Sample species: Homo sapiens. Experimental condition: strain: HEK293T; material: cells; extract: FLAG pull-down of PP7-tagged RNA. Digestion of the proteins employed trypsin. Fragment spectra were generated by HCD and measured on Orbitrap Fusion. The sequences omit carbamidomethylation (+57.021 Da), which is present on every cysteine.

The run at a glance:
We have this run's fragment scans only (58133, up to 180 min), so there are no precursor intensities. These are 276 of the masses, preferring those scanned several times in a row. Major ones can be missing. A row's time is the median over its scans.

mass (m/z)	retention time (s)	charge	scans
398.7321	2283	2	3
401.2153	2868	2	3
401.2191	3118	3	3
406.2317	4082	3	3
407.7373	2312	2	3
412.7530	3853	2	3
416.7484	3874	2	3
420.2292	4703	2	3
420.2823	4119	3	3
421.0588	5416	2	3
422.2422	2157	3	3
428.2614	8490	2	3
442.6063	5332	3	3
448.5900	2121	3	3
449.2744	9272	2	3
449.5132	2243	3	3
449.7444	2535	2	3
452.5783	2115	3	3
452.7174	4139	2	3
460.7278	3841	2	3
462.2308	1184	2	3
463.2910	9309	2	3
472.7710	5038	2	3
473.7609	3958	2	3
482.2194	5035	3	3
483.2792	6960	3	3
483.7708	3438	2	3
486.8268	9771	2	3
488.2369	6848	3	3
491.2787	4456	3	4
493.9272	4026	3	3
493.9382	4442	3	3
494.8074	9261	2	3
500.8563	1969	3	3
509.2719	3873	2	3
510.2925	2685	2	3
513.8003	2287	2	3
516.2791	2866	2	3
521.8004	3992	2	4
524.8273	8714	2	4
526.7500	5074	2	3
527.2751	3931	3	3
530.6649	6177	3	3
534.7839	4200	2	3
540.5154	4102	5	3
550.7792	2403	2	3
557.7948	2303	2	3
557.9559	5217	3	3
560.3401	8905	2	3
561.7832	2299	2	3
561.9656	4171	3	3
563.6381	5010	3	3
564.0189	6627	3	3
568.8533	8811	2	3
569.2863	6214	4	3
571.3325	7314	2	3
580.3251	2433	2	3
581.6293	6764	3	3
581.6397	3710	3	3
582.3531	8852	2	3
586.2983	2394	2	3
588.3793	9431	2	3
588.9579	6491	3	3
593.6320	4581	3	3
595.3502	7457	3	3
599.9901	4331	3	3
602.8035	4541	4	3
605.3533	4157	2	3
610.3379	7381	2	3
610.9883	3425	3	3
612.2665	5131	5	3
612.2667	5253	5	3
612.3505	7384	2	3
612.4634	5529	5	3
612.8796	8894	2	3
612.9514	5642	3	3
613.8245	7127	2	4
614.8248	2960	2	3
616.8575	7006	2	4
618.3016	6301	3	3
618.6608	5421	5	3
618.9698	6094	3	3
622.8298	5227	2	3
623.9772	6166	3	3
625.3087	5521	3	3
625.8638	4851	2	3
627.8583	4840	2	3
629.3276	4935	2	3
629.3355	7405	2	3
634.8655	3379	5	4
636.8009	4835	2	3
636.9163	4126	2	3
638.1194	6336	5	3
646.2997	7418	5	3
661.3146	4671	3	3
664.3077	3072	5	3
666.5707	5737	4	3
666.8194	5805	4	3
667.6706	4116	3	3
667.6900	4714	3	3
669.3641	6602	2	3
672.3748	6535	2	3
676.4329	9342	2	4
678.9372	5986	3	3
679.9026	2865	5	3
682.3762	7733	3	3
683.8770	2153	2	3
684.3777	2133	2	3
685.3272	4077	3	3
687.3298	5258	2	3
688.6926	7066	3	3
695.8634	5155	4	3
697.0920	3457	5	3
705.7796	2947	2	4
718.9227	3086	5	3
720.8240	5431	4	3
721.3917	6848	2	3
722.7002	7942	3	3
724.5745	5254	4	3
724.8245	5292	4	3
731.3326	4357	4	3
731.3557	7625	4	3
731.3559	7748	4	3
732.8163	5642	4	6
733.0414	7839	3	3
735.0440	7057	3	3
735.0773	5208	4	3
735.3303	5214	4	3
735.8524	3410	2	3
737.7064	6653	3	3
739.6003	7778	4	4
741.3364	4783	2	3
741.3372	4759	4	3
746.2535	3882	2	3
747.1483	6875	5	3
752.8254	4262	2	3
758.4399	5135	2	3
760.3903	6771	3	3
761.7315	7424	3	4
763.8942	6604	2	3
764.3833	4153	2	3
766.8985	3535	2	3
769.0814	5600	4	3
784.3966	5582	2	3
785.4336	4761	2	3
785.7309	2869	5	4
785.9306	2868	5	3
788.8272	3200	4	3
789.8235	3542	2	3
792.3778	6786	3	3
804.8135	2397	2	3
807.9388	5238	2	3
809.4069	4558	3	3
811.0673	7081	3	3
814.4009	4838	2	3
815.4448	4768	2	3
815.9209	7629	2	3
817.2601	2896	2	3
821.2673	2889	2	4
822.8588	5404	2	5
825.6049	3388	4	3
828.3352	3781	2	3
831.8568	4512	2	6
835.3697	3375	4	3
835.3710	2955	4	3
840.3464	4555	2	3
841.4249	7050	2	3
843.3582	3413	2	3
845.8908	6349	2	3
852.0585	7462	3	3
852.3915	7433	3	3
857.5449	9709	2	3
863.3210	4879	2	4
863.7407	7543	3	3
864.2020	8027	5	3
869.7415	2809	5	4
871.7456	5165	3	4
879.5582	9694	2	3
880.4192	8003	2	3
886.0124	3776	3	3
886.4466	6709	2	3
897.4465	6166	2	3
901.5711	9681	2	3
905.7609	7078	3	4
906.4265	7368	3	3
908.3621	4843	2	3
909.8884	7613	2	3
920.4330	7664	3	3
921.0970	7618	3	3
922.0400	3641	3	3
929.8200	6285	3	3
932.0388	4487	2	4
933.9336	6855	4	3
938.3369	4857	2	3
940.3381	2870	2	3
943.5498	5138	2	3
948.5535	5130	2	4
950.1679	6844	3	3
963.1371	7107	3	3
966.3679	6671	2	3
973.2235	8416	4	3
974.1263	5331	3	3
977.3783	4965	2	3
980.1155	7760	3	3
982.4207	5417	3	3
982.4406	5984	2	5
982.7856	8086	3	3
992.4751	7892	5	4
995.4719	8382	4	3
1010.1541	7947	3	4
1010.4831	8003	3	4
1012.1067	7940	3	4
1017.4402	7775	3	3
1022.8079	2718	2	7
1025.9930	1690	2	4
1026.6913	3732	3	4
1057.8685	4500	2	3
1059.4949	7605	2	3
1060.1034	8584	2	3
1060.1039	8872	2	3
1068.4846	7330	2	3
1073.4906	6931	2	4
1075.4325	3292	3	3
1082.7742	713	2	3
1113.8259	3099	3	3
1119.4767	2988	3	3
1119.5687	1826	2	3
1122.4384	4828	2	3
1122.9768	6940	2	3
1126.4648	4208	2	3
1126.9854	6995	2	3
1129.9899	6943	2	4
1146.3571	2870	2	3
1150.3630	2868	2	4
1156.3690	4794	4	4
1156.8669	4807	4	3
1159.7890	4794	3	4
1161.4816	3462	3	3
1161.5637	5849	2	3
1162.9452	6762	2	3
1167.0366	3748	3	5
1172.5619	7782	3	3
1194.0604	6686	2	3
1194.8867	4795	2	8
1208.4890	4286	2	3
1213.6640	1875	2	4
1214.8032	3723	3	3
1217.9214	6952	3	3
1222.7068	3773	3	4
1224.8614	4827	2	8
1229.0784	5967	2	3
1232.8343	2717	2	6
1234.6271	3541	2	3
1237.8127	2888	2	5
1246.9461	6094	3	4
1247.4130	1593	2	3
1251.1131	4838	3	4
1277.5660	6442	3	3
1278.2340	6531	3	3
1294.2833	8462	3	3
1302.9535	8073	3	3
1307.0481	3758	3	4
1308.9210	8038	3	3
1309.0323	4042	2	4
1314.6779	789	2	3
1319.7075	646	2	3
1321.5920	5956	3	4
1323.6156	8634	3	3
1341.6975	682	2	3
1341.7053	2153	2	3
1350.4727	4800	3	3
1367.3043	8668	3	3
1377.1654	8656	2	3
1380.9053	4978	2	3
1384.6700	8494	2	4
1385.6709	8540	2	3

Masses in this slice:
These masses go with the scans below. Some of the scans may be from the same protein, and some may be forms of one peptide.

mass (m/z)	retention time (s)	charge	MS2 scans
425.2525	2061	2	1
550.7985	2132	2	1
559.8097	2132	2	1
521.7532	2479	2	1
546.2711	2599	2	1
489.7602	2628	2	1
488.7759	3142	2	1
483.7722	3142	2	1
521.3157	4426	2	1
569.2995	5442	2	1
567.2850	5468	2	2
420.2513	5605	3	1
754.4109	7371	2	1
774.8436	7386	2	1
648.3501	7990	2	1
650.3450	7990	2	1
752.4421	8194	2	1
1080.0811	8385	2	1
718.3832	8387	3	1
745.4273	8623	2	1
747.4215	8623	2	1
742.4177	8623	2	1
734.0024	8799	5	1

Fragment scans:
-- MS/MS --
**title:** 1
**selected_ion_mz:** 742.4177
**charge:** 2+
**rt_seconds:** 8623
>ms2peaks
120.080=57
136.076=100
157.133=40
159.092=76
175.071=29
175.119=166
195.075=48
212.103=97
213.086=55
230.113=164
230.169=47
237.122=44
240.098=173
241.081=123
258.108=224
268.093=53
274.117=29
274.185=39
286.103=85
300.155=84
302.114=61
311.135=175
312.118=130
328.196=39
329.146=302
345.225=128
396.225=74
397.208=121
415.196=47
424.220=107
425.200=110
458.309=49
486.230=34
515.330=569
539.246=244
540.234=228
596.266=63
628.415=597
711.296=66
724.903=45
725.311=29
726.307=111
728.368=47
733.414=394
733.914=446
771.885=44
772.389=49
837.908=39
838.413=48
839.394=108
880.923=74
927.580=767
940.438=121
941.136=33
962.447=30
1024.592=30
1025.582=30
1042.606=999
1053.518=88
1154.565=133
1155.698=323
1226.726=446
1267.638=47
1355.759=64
Fragment assignments:
  175.12 y1+ +R
  274.19 y2+ +V
  345.23 y3+ +A
  458.31 y4+ +L
  515.33 y5+ +G
  628.42 y6+ +L
  927.58 y8+ +WL
  1042.61 y9+ +D
  1155.70 y10+ +I
  1226.73 y11+ +A
  1355.76 y12+ +E
  258.11 b2+ +QE
  329.15 b3+ +A
  328.20 y3-NH3+
  1024.59 y9-H2O+
  1025.58 y9-NH3+
  240.10 b2-H2O+
  241.08 b2-NH3+
  311.14 b3-H2O+
  312.12 b3-NH3+
  424.22 b4-H2O+
  425.20 b4-NH3+
  539.25 b5-H2O+
  540.23 b5-NH3+
  726.31 b6-NH3+
  838.41 b7-H2O+
  839.39 b7-NH3+
  230.11 a2+
  733.41 precursor-H2O++
  274.12 internal-DW-CO
  300.16 internal-AID
  302.11 internal-DW
  415.20 internal-IDW
  159.09 immonium W
  733.91 precursor-H2O++ iso1
Interpretation: QEAIDWLLGLAVR
Probability correct: 99%

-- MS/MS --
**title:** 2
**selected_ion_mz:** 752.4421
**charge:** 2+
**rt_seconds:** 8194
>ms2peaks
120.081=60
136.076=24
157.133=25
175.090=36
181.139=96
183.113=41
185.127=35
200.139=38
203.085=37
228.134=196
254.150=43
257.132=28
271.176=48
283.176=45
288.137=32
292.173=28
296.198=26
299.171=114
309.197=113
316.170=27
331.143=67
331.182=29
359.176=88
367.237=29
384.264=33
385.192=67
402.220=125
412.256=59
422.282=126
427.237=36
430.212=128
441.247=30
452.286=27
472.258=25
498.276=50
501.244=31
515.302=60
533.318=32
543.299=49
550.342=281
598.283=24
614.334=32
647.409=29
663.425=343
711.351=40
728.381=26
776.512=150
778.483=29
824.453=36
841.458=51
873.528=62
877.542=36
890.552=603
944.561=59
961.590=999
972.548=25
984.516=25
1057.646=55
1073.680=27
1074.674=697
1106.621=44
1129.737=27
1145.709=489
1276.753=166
Fragment assignments:
  181.14 y1+ +R[Label:13C(6)]
  309.20 y2+ +Q
  422.28 y3+ +I
  550.34 y4+ +Q
  663.43 y5+ +L
  776.51 y6+ +L
  890.55 y7+ +N
  961.59 y8+ +A
  1074.67 y9+ +L
  1145.71 y10+ +A
  1276.75 y11+ +M
  228.13 b3+ +AGV
  359.18 b4+ +M
  430.21 b5+ +A
  543.30 b6+ +L
  614.33 b7+ +A
  728.38 b8+ +N
  841.46 b9+ +L
  292.17 y2-NH3+
  533.32 y4-NH3+
  873.53 y7-NH3+
  944.56 y8-NH3+
  1057.65 y9-NH3+
  711.35 b8-NH3+
  200.14 a3+
  331.18 a4+
  402.22 a5+
  515.30 a6+
  157.13 internal-AL-CO
  175.09 internal-MA-CO
  185.13 internal-AL
  203.09 internal-MA
  288.14 internal-GVM
  299.17 internal-LAN
  316.17 internal-MAL
  412.26 internal-LANL
Interpretation: AGVMALANLLQIQR[Label:13C(6)]
Probability correct: 99%

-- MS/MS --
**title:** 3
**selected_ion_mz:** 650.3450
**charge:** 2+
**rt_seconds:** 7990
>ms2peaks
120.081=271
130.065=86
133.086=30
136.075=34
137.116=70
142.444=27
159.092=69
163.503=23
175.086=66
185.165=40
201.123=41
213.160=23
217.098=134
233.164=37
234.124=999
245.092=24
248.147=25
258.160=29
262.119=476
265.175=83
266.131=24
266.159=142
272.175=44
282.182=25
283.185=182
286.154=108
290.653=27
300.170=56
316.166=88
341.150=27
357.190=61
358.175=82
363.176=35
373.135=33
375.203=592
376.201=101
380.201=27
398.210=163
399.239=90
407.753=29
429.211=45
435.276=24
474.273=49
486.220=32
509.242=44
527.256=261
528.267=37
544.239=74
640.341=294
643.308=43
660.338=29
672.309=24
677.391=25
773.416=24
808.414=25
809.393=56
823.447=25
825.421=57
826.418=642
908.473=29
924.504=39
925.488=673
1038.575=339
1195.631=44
Fragment assignments:
  283.19 y2+ +QK[Label:13C(6)15N(2)]
  398.21 y3+ +D
  527.26 y4+ +E
  640.34 y5+ +L
  826.42 y6+ +W
  925.49 y7+ +V
  1038.58 y8+ +I
  262.12 b2+ +NF
  375.20 b3+ +I
  474.27 b4+ +V
  137.12 y1-H2O+
  265.18 y2-H2O+
  266.16 y2-NH3+
  380.20 y3-H2O+
  509.24 y4-H2O+
  808.41 y6-H2O+
  809.39 y6-NH3+
  908.47 y7-NH3+
  245.09 b2-NH3+
  357.19 b3-H2O+
  358.18 b3-NH3+
  234.12 a2+
  185.17 internal-IV-CO
  213.16 internal-IV
  258.16 internal-VW-CO
  272.18 internal-WL-CO
  286.15 internal-VW
  300.17 internal-WL
  373.14 internal-EDQ
  399.24 internal-IVW
  429.21 internal-WLE
  486.22 internal-LEDQ
  544.24 internal-WLED
  120.08 immonium F
  159.09 immonium W
Interpretation: NFIVWLEDQK[Label:13C(6)15N(2)]
Probability correct: 99%

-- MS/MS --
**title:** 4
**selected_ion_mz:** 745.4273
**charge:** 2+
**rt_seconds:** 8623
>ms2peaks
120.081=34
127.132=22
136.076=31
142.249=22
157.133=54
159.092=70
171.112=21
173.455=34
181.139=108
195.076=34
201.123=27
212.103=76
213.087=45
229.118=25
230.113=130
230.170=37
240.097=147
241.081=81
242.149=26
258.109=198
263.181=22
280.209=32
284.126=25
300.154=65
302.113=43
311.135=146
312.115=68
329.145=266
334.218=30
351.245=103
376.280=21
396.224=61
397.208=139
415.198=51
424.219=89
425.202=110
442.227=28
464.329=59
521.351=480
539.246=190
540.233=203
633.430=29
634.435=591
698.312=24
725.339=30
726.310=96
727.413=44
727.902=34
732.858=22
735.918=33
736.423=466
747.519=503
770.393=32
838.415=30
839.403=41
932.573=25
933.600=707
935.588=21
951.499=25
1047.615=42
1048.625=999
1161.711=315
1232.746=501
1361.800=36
Relative to scan 1, the neutral mass is about 6.02 Da heavier. Recurring here: scan 1's b2+ and b3+. Shifted by that mass: that scan's y1+ to 181.14, y2+ to 280.21, y3+ to 351.25, y4+ to 464.33, y5+ to 521.35.
Fragment assignments:
  181.14 y1+ +R[Label:13C(6)]
  280.21 y2+ +V
  351.25 y3+ +A
  464.33 y4+ +L
  521.35 y5+ +G
  634.44 y6+ +L
  747.52 y7+ +L
  933.60 y8+ +W
  1048.63 y9+ +D
  1161.71 y10+ +I
  1232.75 y11+ +A
  1361.80 y12+ +E
  258.11 b2+ +QE
  329.15 b3+ +A
  442.23 b4+ +I
  263.18 y2-NH3+
  334.22 y3-NH3+
  240.10 b2-H2O+
  241.08 b2-NH3+
  311.14 b3-H2O+
  424.22 b4-H2O+
  425.20 b4-NH3+
  539.25 b5-H2O+
  540.23 b5-NH3+
  726.31 b6-NH3+
  838.42 b7-H2O+
  951.50 b8-H2O+
  230.11 a2+
  736.42 precursor-H2O++
  171.11 internal-LG
  201.12 internal-ID-CO
  229.12 internal-ID
  242.15 internal-GLA
  300.15 internal-AID
  302.11 internal-DW
  415.20 internal-IDW
  159.09 immonium W
Interpretation: QEAIDWLLGLAVR[Label:13C(6)]
Probability correct: 99%

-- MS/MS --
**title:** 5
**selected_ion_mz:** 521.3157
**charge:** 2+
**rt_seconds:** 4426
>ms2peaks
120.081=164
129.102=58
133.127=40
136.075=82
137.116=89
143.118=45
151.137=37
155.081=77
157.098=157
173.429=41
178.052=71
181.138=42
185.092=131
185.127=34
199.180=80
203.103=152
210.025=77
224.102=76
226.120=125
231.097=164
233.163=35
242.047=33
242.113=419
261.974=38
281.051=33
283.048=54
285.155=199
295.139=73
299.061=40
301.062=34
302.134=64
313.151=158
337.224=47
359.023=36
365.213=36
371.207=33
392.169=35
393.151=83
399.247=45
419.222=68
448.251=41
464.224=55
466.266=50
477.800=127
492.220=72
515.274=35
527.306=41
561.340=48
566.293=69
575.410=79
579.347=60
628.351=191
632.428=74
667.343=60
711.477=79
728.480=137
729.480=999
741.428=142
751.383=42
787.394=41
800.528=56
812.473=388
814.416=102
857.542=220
Fragment assignments:
  151.14 y1+ +K[Label:2H(4)]
  575.41 y5+
  632.43 y6+ +G
  729.48 y7+ +P
  857.54 y9+ +GA
  477.80 y10++ +P
  185.09 b2+ +SP
  242.11 b3+ +G
  313.15 b4+ +A
  133.13 y1-H2O+
  711.48 y7-H2O+
  224.10 b3-H2O+
  295.14 b4-H2O+
  157.10 a2+
  285.16 a4+
  155.08 internal-PG
  226.12 internal-PGA
  466.27 internal-PGPLT
  579.35 internal-PGPLTL
Interpretation: SPGAPGPLTLK[Label:2H(4)]
Probability correct: 99%

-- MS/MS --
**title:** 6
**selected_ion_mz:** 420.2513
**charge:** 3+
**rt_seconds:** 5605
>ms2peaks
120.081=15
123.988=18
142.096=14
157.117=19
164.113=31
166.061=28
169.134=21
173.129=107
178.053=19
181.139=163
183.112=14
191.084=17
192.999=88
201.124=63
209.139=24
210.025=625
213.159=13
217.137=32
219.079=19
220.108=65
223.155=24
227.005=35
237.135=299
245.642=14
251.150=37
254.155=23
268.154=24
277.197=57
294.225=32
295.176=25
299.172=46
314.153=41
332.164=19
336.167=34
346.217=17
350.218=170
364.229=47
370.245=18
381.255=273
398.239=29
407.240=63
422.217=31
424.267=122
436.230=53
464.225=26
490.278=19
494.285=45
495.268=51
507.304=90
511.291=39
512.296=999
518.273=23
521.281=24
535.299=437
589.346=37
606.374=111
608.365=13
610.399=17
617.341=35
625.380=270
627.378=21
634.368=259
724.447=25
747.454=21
Fragment assignments:
  181.14 y1+ +R[Label:13C(6)]
  294.23 y2+ +I
  381.26 y3+ +S
  512.30 y4+ +M
  625.38 y5+ +I
  724.45 y6+ +V
  237.14 b2+ +VH
  350.22 b3+ +I
  407.24 b4+ +G
  535.30 b5+ +Q
  268.15 b5++
  634.37 b6+ +V
  747.45 b7+ +I
  164.11 y1-NH3+
  277.20 y2-NH3+
  364.23 y3-NH3+
  494.29 y4-H2O+
  495.27 y4-NH3+
  518.27 b5-NH3+
  617.34 b6-NH3+
  209.14 a2+
  507.30 a5+
  606.37 a6+
  173.13 internal-SI-CO
  183.11 internal-SI-H2O
  191.08 internal-MS-CO
  201.12 internal-SI
  213.16 internal-VI
  219.08 internal-MS
  223.16 internal-HI-CO
  251.15 internal-HI
  299.17 internal-IGQ
  314.15 internal-IMS-H2O
  332.16 internal-IMS
  398.24 internal-IGQV
  436.23 internal-HIGQ
Interpretation: VHIGQVIMSIR[Label:13C(6)]
Probability correct: 99%

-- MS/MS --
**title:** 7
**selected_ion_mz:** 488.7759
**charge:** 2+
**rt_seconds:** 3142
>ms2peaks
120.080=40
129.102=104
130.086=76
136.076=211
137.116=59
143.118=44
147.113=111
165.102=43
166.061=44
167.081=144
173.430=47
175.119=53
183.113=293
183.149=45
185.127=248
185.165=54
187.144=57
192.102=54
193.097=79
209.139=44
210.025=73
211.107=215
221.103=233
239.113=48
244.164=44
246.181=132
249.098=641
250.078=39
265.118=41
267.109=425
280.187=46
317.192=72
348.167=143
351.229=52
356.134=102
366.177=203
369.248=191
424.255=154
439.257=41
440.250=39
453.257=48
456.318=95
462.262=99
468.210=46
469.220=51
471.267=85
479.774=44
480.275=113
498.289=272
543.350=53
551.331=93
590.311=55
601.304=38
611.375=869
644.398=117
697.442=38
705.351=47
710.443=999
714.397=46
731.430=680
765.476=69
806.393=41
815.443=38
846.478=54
Fragment assignments:
  185.13 y1+ +R[Label:13C(6)15N(4)]
  369.25 y3+ +AL
  498.29 y4+ +E
  611.38 y5+ +I
  710.44 y6+ +V
  424.26 y7++ +H
  267.11 b2+ +EH
  366.18 b3+ +V
  249.10 b2-H2O+
  348.17 b3-H2O+
  239.11 a2+
  479.77 precursor-H2O++
Interpretation: EHVIEALR[Label:13C(6)15N(4)]
Probability correct: 99%

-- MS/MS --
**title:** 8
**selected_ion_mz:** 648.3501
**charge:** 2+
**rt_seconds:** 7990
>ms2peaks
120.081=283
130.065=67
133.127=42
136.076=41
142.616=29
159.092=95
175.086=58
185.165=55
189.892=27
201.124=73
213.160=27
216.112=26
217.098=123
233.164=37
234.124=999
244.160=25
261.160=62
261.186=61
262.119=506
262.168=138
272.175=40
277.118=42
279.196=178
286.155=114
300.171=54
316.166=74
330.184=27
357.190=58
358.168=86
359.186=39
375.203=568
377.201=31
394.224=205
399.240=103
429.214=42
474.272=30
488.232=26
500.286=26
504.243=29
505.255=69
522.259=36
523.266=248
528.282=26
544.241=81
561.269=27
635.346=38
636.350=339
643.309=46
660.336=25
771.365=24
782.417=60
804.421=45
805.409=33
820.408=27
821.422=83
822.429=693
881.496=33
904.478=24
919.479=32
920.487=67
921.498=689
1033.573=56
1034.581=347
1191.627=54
Against scan 3, the neutral mass is about 3.99 Da lighter. Recurring here: scan 3's b2+, b3+ and b4+. Moved by the same mass: that scan's y2+ to 279.20, y3+ to 394.22, y4+ to 523.27, y5+ to 636.35, y6+ to 822.43.
Fragment assignments:
  279.20 y2+ +QK[Label:2H(4)]
  394.22 y3+ +D
  523.27 y4+ +E
  636.35 y5+ +L
  822.43 y6+ +W
  921.50 y7+ +V
  1034.58 y8+ +I
  262.12 b2+ +NF
  375.20 b3+ +I
  474.27 b4+ +V
  133.13 y1-H2O+
  261.19 y2-H2O+
  262.17 y2-NH3+
  377.20 y3-NH3+
  505.26 y4-H2O+
  804.42 y6-H2O+
  805.41 y6-NH3+
  904.48 y7-NH3+
  357.19 b3-H2O+
  234.12 a2+
  185.17 internal-IV-CO
  213.16 internal-IV
  233.16 internal-FI-CO
  261.16 internal-FI
  272.18 internal-WL-CO
  286.16 internal-VW
  300.17 internal-WL
  399.24 internal-IVW
  429.21 internal-WLE
  528.28 internal-VWLE
  544.24 internal-WLED
  120.08 immonium F
  159.09 immonium W
Interpretation: NFIVWLEDQK[Label:2H(4)]
Probability correct: 99%

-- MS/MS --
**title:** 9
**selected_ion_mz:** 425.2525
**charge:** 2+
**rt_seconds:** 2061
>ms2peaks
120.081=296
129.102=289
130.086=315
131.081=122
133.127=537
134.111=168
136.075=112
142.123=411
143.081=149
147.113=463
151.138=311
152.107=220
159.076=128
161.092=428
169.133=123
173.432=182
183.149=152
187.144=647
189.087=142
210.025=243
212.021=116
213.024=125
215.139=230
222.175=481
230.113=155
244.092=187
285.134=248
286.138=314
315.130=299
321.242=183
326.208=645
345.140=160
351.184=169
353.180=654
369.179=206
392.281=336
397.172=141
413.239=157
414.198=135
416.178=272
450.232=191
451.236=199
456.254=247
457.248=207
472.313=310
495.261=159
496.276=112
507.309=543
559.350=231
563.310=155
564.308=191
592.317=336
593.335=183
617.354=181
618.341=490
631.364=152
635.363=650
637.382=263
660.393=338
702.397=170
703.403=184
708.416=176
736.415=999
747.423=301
Fragment assignments:
  151.14 y1+ +K[Label:2H(4)]
  222.18 y2+ +A
  321.24 y3+ +V
  392.28 y4+ +A
  507.31 y5+ +D
  635.36 y6+ +Q
  736.42 y7+ +T
  215.14 b2+ +LT
  133.13 y1-H2O+
  134.11 y1-NH3+
  617.35 y6-H2O+
  618.34 y6-NH3+
  187.14 a2+
  286.14 internal-DAV
  315.13 internal-QDA
  345.14 internal-TQD
  414.20 internal-QDAV
  416.18 internal-TQDA
Interpretation: LTQDAVAK[Label:2H(4)]
Probability correct: 99%

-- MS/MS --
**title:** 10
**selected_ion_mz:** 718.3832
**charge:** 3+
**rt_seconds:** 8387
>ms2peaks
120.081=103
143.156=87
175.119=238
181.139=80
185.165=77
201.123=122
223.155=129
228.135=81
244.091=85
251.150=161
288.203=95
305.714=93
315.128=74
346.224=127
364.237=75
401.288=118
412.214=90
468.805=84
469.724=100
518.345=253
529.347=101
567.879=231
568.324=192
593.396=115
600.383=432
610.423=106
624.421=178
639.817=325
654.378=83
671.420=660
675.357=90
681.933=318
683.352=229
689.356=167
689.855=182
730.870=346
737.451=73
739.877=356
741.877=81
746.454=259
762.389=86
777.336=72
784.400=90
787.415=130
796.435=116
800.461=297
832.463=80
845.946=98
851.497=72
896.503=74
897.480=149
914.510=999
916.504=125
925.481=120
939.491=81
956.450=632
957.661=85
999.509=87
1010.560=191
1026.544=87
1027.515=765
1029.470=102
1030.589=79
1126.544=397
Fragment assignments:
  175.12 y1+ +R
  288.20 y2+ +L
  401.29 y3+ +I
  529.35 y4+ +Q
  600.38 y5+ +A
  671.42 y6+ +A
  800.46 y7+ +E
  914.51 y8+ +N
  251.15 b2+ +HI
  364.24 b3+ +L
  568.32 b5+ +GF
  683.35 b6+ +D
  784.40 b7+ +T
  956.45 b9+ +GD
  1126.54 b11+ +AV
  896.50 y8-H2O+
  897.48 y8-NH3+
  1010.56 y9-NH3+
  346.22 b3-H2O+
  412.21 b8-H2O++
  469.72 b9-H2O++
  223.16 a2+
  228.14 internal-LN
  315.13 internal-NEA
  120.08 immonium F
Interpretation: HILGFDTGDAVLNEAAQILR
Probability correct: 99%

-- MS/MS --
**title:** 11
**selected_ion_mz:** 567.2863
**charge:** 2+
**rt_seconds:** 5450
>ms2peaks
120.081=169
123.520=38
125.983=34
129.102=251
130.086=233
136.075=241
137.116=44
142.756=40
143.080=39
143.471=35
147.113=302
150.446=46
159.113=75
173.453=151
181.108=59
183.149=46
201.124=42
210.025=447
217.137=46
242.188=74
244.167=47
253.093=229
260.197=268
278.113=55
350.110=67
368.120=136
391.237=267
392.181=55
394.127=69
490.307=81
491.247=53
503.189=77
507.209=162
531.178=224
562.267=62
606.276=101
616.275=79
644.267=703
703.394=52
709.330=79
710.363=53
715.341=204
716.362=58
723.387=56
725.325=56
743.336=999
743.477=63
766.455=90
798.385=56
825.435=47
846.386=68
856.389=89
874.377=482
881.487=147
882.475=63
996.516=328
Fragment assignments:
  147.11 y1+ +K
  260.20 y2+ +L
  391.24 y3+ +M
  490.31 y4+ +V
  766.46 y6+ +YL
  881.49 y7+ +D
  996.52 y8+ +D
  253.09 b2+ +HD
  368.12 b3+ +D
  531.18 b4+ +Y
  644.27 b5+ +L
  743.34 b6+ +V
  874.38 b7+ +M
  129.10 y1-H2O+
  130.09 y1-NH3+
  242.19 y2-H2O+
  350.11 b3-H2O+
  725.33 b6-H2O+
  503.19 a4+
  616.28 a5+
  715.34 a6+
  846.39 a7+
  392.18 internal-DYL
  394.13 internal-DDY
  491.25 internal-DYLV
  507.21 internal-DDYL
  136.08 immonium Y
Interpretation: HDDYLVMLK
Probability correct: 99%

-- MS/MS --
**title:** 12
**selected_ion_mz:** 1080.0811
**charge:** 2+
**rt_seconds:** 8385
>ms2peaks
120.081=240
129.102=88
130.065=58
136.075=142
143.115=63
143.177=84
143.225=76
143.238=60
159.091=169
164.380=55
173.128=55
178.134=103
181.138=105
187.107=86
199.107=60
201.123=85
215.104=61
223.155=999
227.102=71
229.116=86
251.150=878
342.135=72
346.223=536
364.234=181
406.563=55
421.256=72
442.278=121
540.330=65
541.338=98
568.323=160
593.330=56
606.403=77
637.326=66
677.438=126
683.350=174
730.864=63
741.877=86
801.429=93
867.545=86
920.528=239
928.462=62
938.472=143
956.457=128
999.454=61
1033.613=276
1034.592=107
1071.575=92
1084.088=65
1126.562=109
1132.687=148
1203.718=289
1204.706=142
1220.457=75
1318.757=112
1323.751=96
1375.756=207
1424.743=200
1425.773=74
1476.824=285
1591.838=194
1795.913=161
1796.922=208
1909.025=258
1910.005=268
Against scan 10, this peptide measures about 6.02 Da heavier. Recurring here: that scan's b2+, b3+, b5+, b6+, b9+ and b11+. Moved by the same mass: that scan's y1+ to 181.14, y5+ to 606.40, y6+ to 677.44, y8+ to 920.53.
Fragment assignments:
  181.14 y1+ +R[Label:13C(6)]
  606.40 y5+
  677.44 y6+ +A
  920.53 y8+ +NE
  1033.61 y9+ +L
  1132.69 y10+ +V
  1203.72 y11+ +A
  1318.76 y12+ +D
  1375.76 y13+ +G
  1476.82 y14+ +T
  1591.84 y15+ +D
  1795.91 y17+ +GF
  1909.03 y18+ +L
  251.15 b2+ +HI
  364.23 b3+ +L
  421.26 b4+ +G
  568.32 b5+ +F
  683.35 b6+ +D
  956.46 b9+ +TGD
  1126.56 b11+ +AV
  741.88 b14++ +LNE
  346.22 b3-H2O+
  223.16 a2+
  540.33 a5+
  1071.58 precursor-NH3++
  120.08 immonium F
  1796.92 y17+ iso1
Interpretation: HILGFDTGDAVLNEAAQILR[Label:13C(6)]
Probability correct: 99%

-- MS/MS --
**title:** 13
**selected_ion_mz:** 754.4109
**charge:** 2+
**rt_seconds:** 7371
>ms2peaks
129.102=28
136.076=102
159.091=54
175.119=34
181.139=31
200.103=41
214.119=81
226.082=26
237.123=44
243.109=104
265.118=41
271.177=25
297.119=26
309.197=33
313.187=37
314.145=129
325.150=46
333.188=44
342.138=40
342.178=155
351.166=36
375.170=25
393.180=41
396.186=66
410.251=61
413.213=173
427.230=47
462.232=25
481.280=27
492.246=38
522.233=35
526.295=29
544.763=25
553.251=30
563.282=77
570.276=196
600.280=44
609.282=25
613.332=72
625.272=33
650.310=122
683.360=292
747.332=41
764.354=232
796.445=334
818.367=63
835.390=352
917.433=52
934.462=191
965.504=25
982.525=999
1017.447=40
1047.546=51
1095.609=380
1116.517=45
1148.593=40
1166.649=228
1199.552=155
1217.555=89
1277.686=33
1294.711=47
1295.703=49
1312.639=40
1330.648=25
Fragment assignments:
  181.14 y1+ +R[Label:13C(6)]
  309.20 y3+ +GA
  570.28 y5+ +CT
  683.36 y6+ +L
  796.45 y7+ +L
  982.53 y8+ +W
  1095.61 y9+ +I
  1166.65 y10+ +A
  1294.71 y11+ +Q
  214.12 b2+ +VN
  342.18 b3+ +Q
  413.21 b4+ +A
  526.30 b5+ +I
  553.25 y5-NH3+
  965.50 y8-NH3+
  1277.69 y11-NH3+
  325.15 b3-NH3+
  396.19 b4-NH3+
  200.10 internal-QA
  243.11 internal-NQ
  313.19 internal-QAI
  314.15 internal-NQA
  375.17 internal-LCT
  427.23 internal-NQAI
  159.09 immonium W
  1295.70 y11+ iso1
Interpretation: VNQAIWLLCTGAR[Label:13C(6)]
Probability correct: 99%

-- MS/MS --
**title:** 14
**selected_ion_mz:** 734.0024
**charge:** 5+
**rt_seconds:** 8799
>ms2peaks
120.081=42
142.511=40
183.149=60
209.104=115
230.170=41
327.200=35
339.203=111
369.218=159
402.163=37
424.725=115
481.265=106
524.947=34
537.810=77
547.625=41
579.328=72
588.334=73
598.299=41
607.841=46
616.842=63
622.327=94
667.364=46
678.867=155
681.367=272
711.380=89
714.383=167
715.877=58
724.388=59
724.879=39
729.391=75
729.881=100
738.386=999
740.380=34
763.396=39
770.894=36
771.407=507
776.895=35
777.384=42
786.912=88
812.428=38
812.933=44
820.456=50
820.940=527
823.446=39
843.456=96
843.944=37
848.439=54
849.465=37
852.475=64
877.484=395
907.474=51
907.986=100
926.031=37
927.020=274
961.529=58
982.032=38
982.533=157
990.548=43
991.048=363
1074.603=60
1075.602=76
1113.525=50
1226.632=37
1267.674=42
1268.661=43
Fragment assignments:
  369.22 y3+ +STR[Label:13C(6)]
  622.33 y11++
  678.87 y12++ +I
  714.38 y13++ +A
  771.41 y14++ +N
  820.94 y15++ +V
  547.63 y15+++
  877.48 y16++ +L
  927.02 y17++ +V
  991.05 y18++ +Q
  209.10 b2+ +HA
  598.30 b5+ +FEI
  711.38 b6+ +I
  848.44 b7+ +H
  424.73 b7++
  961.53 b8+ +L
  481.27 b8++
  1074.60 b9+ +L
  537.81 b9++
  588.33 b10++ +T
  616.84 b11++ +G
  681.37 b12++ +E
  738.39 b13++ +N
  786.91 b14++ +P
  524.95 b14+++
  843.46 b15++ +L
  907.47 b16++ +Q
  1113.53 y10-NH3+
  1226.63 y11-NH3+
  812.43 y15-NH3++
  982.03 y18-H2O++
  982.53 y18-NH3++
  579.33 b10-H2O++
  607.84 b11-H2O++
  729.39 b13-H2O++
  729.88 b13-NH3++
  327.20 internal-LVN
  339.20 internal-PLQ
  402.16 internal-TGEN
  120.08 immonium F
  812.93 y15-NH3++ iso1
  1075.60 b9+ iso1
Interpretation: HAFEIIHLLTGENPLQVLVNAIINSGPR[Label:13C(6)]EDSTR[Label:13C(6)]
Probability correct: 99%

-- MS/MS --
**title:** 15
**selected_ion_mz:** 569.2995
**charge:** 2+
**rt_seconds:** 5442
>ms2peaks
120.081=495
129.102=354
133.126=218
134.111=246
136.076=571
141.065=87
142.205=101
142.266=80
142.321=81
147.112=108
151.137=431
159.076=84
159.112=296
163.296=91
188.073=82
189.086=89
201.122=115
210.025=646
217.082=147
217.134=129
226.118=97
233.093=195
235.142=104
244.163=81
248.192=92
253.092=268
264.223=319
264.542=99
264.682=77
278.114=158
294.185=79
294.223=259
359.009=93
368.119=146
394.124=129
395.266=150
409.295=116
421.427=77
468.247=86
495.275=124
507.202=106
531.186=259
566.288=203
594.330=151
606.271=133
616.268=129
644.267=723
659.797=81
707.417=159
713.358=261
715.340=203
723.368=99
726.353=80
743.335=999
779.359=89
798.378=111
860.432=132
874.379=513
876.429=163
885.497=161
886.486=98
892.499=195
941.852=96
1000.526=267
Compared with scan 11, the neutral mass is about 4.03 Da heavier. Shared peaks include scan 11's b2+, b3+, b4+, b5+, b6+ and b7+. Shifted by that mass: that scan's y1+ to 151.14, y2+ to 264.22, y3+ to 395.27, y7+ to 885.50, y8+ to 1000.53.
Fragment assignments:
  151.14 y1+ +K[Label:2H(4)]
  264.22 y2+ +L
  395.27 y3+ +M
  885.50 y7+
  1000.53 y8+ +D
  253.09 b2+ +HD
  368.12 b3+ +D
  531.19 b4+ +Y
  644.27 b5+ +L
  743.34 b6+ +V
  874.38 b7+ +M
  133.13 y1-H2O+
  134.11 y1-NH3+
  616.27 a5+
  715.34 a6+
  394.12 internal-DDY
  136.08 immonium Y
Interpretation: HDDYLVMLK[Label:2H(4)]
Probability correct: 99%

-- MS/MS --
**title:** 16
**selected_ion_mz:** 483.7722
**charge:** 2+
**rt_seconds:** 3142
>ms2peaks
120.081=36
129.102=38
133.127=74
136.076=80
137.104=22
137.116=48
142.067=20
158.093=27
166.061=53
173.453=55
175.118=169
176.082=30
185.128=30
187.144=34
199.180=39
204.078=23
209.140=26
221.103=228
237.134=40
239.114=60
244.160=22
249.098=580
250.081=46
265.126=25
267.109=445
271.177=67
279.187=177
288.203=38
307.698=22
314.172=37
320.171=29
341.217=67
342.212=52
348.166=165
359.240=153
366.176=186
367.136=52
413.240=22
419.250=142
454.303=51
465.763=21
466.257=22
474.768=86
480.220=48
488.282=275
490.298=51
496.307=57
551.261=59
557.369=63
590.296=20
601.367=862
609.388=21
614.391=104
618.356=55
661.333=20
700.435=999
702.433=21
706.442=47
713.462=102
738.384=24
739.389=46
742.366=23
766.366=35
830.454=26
Compared with scan 7, this peptide measures about 10.01 Da lighter. Recurring here: that scan's b2+ and b3+. Shifted by that mass: scan 7's y1+ to 175.12, y3+ to 359.24, y4+ to 488.28, y5+ to 601.37, y6+ to 700.44.
Fragment assignments:
  175.12 y1+ +R
  288.20 y2+ +L
  359.24 y3+ +A
  488.28 y4+ +E
  601.37 y5+ +I
  700.44 y6+ +V
  419.25 y7++ +H
  267.11 b2+ +EH
  366.18 b3+ +V
  158.09 y1-NH3+
  271.18 y2-NH3+
  342.21 y3-NH3+
  249.10 b2-H2O+
  348.17 b3-H2O+
  590.30 b5-H2O+
  661.33 b6-H2O+
  239.11 a2+
  474.77 precursor-H2O++
  185.13 internal-AL
  209.14 internal-HV-CO
  237.13 internal-HV
  314.17 internal-IEA
  413.24 internal-VIEA
Interpretation: EHVIEALR
Probability correct: 99%

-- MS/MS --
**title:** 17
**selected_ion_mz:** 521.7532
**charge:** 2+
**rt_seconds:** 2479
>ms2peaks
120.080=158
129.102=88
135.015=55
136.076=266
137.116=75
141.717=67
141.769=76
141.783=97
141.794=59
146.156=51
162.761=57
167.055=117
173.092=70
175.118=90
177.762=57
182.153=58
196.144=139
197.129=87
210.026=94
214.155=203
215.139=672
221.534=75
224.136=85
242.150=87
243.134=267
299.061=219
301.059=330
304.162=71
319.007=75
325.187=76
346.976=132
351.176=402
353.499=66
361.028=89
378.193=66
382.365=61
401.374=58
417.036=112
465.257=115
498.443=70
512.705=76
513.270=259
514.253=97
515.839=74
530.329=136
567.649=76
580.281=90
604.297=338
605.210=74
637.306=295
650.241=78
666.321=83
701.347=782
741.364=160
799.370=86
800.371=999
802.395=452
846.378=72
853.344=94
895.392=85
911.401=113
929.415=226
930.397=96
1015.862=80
Fragment assignments:
  465.26 y4+
  580.28 y5+ +D
  637.31 y6+ +G
  800.37 y7+ +Y
  929.42 y8+ +E
  243.13 b2+ +LE
  911.40 y8-H2O+
  215.14 a2+
  136.08 immonium Y
Interpretation: LEYGDNAEK[Label:2H(4)]
Probability correct: 99%

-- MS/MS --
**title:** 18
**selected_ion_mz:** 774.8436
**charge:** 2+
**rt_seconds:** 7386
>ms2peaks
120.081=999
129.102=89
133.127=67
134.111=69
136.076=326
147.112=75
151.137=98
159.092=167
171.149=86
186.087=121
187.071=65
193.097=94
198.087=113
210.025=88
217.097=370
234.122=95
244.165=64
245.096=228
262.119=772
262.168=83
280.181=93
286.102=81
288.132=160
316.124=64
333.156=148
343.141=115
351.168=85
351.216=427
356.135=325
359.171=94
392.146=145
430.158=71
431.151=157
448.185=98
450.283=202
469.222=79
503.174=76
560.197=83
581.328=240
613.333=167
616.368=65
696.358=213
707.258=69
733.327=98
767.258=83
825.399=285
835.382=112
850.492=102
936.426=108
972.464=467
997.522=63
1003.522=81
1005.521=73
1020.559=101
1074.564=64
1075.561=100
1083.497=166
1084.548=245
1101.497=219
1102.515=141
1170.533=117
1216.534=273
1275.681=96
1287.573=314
Fragment assignments:
  151.14 y1+ +K[Label:2H(4)]
  280.18 y2+ +E
  351.22 y3+ +A
  450.28 y4+ +V
  581.33 y5+ +M
  696.36 y6+ +D
  825.40 y7+ +E
  972.46 y8+ +F
  1101.50 y9+ +E
  1216.53 y10+ +D
  1287.57 y11+ +A
  262.12 b2+ +FN
  333.16 b3+ +A
  448.19 b4+ +D
  133.13 y1-H2O+
  134.11 y1-NH3+
  262.17 y2-H2O+
  1083.50 y9-H2O+
  245.10 b2-NH3+
  316.12 b3-NH3+
  431.15 b4-NH3+
  560.20 b5-NH3+
  707.26 b6-NH3+
  234.12 a2+
  186.09 internal-NA
  187.07 internal-AD
  392.15 internal-DEF
  430.16 internal-NADE
  120.08 immonium F
Interpretation: FNADEFEDMVAEK[Label:2H(4)]
Probability correct: 99%

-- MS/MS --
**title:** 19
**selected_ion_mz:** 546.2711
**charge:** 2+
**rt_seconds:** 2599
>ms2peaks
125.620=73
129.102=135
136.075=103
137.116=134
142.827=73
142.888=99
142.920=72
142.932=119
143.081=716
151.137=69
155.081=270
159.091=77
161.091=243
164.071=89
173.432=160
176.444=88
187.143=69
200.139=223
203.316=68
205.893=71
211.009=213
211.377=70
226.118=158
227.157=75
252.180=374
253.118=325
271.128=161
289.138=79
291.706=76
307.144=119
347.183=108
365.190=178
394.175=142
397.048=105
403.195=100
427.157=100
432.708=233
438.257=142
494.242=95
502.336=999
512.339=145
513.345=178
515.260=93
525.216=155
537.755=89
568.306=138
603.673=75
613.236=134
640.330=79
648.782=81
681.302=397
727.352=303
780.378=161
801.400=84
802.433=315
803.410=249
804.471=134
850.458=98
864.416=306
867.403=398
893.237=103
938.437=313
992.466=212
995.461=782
Fragment assignments:
  252.18 y2+ +PK[Label:13C(6)15N(2)]
  438.26 y3+ +W
  640.33 y5+ +SD
  727.35 y6+ +S
  864.42 y7+ +H
  432.71 y7++
  365.19 b3+ +NIH
  137.12 y1-H2O+
  347.18 b3-H2O+
  200.14 a2+
  537.76 precursor-NH3++
  159.09 immonium W
Interpretation: NIHSSDWPK[Label:13C(6)15N(2)]
Probability correct: 99%

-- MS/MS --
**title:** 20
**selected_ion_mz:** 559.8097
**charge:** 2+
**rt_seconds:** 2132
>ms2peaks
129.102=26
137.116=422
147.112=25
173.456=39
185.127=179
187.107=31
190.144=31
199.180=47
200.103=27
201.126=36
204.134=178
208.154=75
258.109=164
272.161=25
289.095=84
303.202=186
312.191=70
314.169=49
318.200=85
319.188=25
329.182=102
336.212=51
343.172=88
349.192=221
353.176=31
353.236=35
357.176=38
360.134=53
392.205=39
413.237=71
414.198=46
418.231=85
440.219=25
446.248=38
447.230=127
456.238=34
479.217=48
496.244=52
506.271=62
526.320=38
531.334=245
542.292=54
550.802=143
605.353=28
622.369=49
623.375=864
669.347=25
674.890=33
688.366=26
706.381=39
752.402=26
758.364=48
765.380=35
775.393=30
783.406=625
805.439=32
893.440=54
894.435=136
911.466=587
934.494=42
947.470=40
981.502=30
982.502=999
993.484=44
Fragment assignments:
  185.13 y1+ +R[Label:13C(6)15N(4)]
  314.17 y2+ +E
  413.24 y3+ +V
  526.32 y4+ +I
  623.38 y5+ +P
  312.19 y5++
  783.41 y6+ +C
  392.21 y6++
  911.47 y7+ +Q
  456.24 y7++
  982.50 y8+ +A
  208.15 b2+ +K[Label:13C(6)15N(2)]A
  336.21 b3+ +Q
  496.24 b4+ +C
  706.38 b6+ +PI
  805.44 b7+ +V
  934.49 b8+ +E
  894.44 y7-NH3+
  447.23 y7-H2O++
  190.14 b2-H2O+
  318.20 b3-H2O+
  319.19 b3-NH3+
  479.22 b4-NH3+
  688.37 b6-H2O+
  550.80 precursor-H2O++
  200.10 internal-AQ
  289.10 internal-QC
  360.13 internal-AQC
Interpretation: K[Label:13C(6)15N(2)]AQCPIVER[Label:13C(6)15N(4)]
Probability correct: 99%

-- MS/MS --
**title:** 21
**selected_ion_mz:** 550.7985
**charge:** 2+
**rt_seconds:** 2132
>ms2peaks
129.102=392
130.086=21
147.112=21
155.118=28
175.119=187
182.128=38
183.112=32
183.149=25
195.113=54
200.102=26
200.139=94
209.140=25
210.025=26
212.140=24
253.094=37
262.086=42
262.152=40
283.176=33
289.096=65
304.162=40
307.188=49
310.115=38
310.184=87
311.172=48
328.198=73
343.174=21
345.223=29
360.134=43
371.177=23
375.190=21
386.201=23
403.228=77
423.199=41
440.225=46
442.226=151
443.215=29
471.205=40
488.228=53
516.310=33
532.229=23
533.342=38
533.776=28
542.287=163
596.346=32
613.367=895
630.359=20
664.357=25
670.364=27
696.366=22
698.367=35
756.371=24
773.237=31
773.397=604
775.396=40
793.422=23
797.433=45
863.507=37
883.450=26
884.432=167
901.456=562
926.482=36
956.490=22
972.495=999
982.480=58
Fragment assignments:
  175.12 y1+ +R
  304.16 y2+ +E
  403.23 y3+ +V
  516.31 y4+ +I
  613.37 y5+ +P
  307.19 y5++
  773.40 y6+ +C
  901.46 y7+ +Q
  972.50 y8+ +A
  200.14 b2+ +KA
  328.20 b3+ +Q
  488.23 b4+ +C
  698.37 b6+ +PI
  797.43 b7+ +V
  926.48 b8+ +E
  386.20 y3-NH3+
  596.35 y5-NH3+
  756.37 y6-NH3+
  883.45 y7-H2O+
  884.43 y7-NH3+
  442.23 y7-H2O++
  182.13 b2-H2O+
  183.11 b2-NH3+
  310.18 b3-H2O+
  311.17 b3-NH3+
  471.21 b4-NH3+
  542.29 precursor-NH3++
  200.10 internal-AQ
  289.10 internal-QC
  360.13 internal-AQC
  371.18 internal-CPI
Interpretation: KAQCPIVER
Probability correct: 99%

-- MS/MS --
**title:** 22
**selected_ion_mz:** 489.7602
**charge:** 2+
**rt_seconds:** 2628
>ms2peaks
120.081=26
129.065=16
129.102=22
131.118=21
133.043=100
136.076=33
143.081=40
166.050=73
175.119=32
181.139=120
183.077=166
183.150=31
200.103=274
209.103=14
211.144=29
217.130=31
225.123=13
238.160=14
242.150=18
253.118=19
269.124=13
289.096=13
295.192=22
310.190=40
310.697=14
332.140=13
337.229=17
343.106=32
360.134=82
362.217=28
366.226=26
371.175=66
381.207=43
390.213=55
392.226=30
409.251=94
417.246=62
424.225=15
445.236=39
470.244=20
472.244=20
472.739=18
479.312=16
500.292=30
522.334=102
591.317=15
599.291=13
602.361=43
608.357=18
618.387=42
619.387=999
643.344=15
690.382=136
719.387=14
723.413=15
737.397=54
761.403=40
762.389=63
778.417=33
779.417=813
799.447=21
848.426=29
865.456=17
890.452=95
Fragment assignments:
  181.14 y1+ +R[Label:13C(6)]
  409.25 y3+ +VE
  522.33 y4+ +I
  619.39 y5+ +P
  779.42 y6+ +C
  390.21 y6++
  200.10 b2+ +AQ
  360.13 b3+ +C
  392.23 y3-NH3+
  602.36 y5-NH3+
  761.40 y6-H2O+
  762.39 y6-NH3+
  381.21 y6-H2O++
  890.45 y7-NH3+
  445.24 y7-H2O++
  183.08 b2-NH3+
  343.11 b3-NH3+
  332.14 a3+
  183.15 internal-PI-CO
  211.14 internal-PI
  289.10 internal-QC
  371.18 internal-CPI
  470.24 internal-CPIV
  133.04 immonium C(cam)
Interpretation: AQCPIVER[Label:13C(6)]
Probability correct: 99%

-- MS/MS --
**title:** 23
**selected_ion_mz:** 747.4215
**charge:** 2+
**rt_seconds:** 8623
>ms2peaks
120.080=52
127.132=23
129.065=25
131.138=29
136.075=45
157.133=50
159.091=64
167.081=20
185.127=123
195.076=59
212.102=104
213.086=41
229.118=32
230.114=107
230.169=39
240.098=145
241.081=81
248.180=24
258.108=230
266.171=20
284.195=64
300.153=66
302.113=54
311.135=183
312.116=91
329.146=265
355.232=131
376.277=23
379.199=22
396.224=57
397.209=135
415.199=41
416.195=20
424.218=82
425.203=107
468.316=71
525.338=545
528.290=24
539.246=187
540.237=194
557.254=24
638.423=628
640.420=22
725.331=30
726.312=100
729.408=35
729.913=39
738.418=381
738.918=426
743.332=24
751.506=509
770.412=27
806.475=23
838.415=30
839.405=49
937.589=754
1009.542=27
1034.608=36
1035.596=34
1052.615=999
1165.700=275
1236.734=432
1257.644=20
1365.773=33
Compared with scan 1, the neutral mass is about 10.01 Da heavier. The peaks in common include that scan's b2+ and b3+. Moved by the same mass: scan 1's y1+ to 185.13, y2+ to 284.20, y3+ to 355.23, y4+ to 468.32, y5+ to 525.34.
Fragment assignments:
  185.13 y1+ +R[Label:13C(6)15N(4)]
  284.20 y2+ +V
  355.23 y3+ +A
  468.32 y4+ +L
  525.34 y5+ +G
  638.42 y6+ +L
  751.51 y7+ +L
  937.59 y8+ +W
  1052.62 y9+ +D
  1165.70 y10+ +I
  1236.73 y11+ +A
  1365.77 y12+ +E
  258.11 b2+ +QE
  329.15 b3+ +A
  557.25 b5+ +ID
  743.33 b6+ +W
  1034.61 y9-H2O+
  1035.60 y9-NH3+
  240.10 b2-H2O+
  241.08 b2-NH3+
  311.14 b3-H2O+
  312.12 b3-NH3+
  424.22 b4-H2O+
  425.20 b4-NH3+
  539.25 b5-H2O+
  725.33 b6-H2O+
  726.31 b6-NH3+
  838.42 b7-H2O+
  230.11 a2+
  738.42 precursor-H2O++
  229.12 internal-ID
  300.15 internal-AID
  302.11 internal-DW
  415.20 internal-IDW
  159.09 immonium W
  738.92 precursor-H2O++ iso1
Interpretation: QEAIDWLLGLAVR[Label:13C(6)15N(4)]
Probability correct: 99%

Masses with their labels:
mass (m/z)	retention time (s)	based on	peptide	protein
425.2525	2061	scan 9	LTQDAVAK[Label:2H(4)]	RTRAF
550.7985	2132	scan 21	KAQCPIVER	RPS5
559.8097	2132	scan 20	K[Label:13C(6)15N(2)]AQCPIVER[Label:13C(6)15N(4)]	RPS5
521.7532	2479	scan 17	LEYGDNAEK[Label:2H(4)]	RTRAF
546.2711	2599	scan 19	NIHSSDWPK[Label:13C(6)15N(2)]	RTRAF
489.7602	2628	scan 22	AQCPIVER[Label:13C(6)]	RPS5
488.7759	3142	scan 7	EHVIEALR[Label:13C(6)15N(4)]	RPL10 (or a close relative)
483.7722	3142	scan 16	EHVIEALR	RPL10 (or a close relative)
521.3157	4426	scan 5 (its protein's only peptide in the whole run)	SPGAPGPLTLK[Label:2H(4)]	ZYX (rests on one peptide)
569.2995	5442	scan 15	HDDYLVMLK[Label:2H(4)]	RTRAF
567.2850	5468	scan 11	HDDYLVMLK	RTRAF
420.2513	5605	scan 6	VHIGQVIMSIR[Label:13C(6)]	RPL10 (or a close relative)
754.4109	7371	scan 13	VNQAIWLLCTGAR[Label:13C(6)]	RPS5
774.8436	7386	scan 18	FNADEFEDMVAEK[Label:2H(4)]	RPL10
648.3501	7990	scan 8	NFIVWLEDQK[Label:2H(4)]	RTRAF
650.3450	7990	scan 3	NFIVWLEDQK[Label:13C(6)15N(2)]	RTRAF
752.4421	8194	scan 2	AGVMALANLLQIQR[Label:13C(6)]	RTRAF
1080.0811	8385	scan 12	HILGFDTGDAVLNEAAQILR[Label:13C(6)]	RTRAF
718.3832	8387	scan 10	HILGFDTGDAVLNEAAQILR	RTRAF
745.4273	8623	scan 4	QEAIDWLLGLAVR[Label:13C(6)]	RTRAF
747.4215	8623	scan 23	QEAIDWLLGLAVR[Label:13C(6)15N(4)]	RTRAF
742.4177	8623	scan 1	QEAIDWLLGLAVR	RTRAF
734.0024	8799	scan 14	HAFEIIHLLTGENPLQVLVNAIINSGPR[Label:13C(6)]EDSTR[Label:13C(6)]	RPS5

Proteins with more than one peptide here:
- Scans 1, 2, 3, 4, 8, 9, 10, 11, 12, 15, 17, 19 and 23: 8 peptides of RNA transcription, translation and transport factor protein (RTRAF, Q9Y224). These scans cover residues 27-36, 50-58, 77-98, 132-154, 164-171 and 186-205 of its 244 residues.
- Scans 6, 7, 16 and 18: 3 peptides of Large ribosomal subunit protein uL16 (RPL10, P27635). These scans cover residues 129-139, 146-153 and 176-188 of its 214 residues. 2 of the peptides could also come from a close relative.
- Scans 13, 14, 20, 21 and 22: 4 peptides of Small ribosomal subunit protein uS7 (RPS5, P46782). These scans cover residues 63-71, 95-127 and 147-159 of its 204 residues.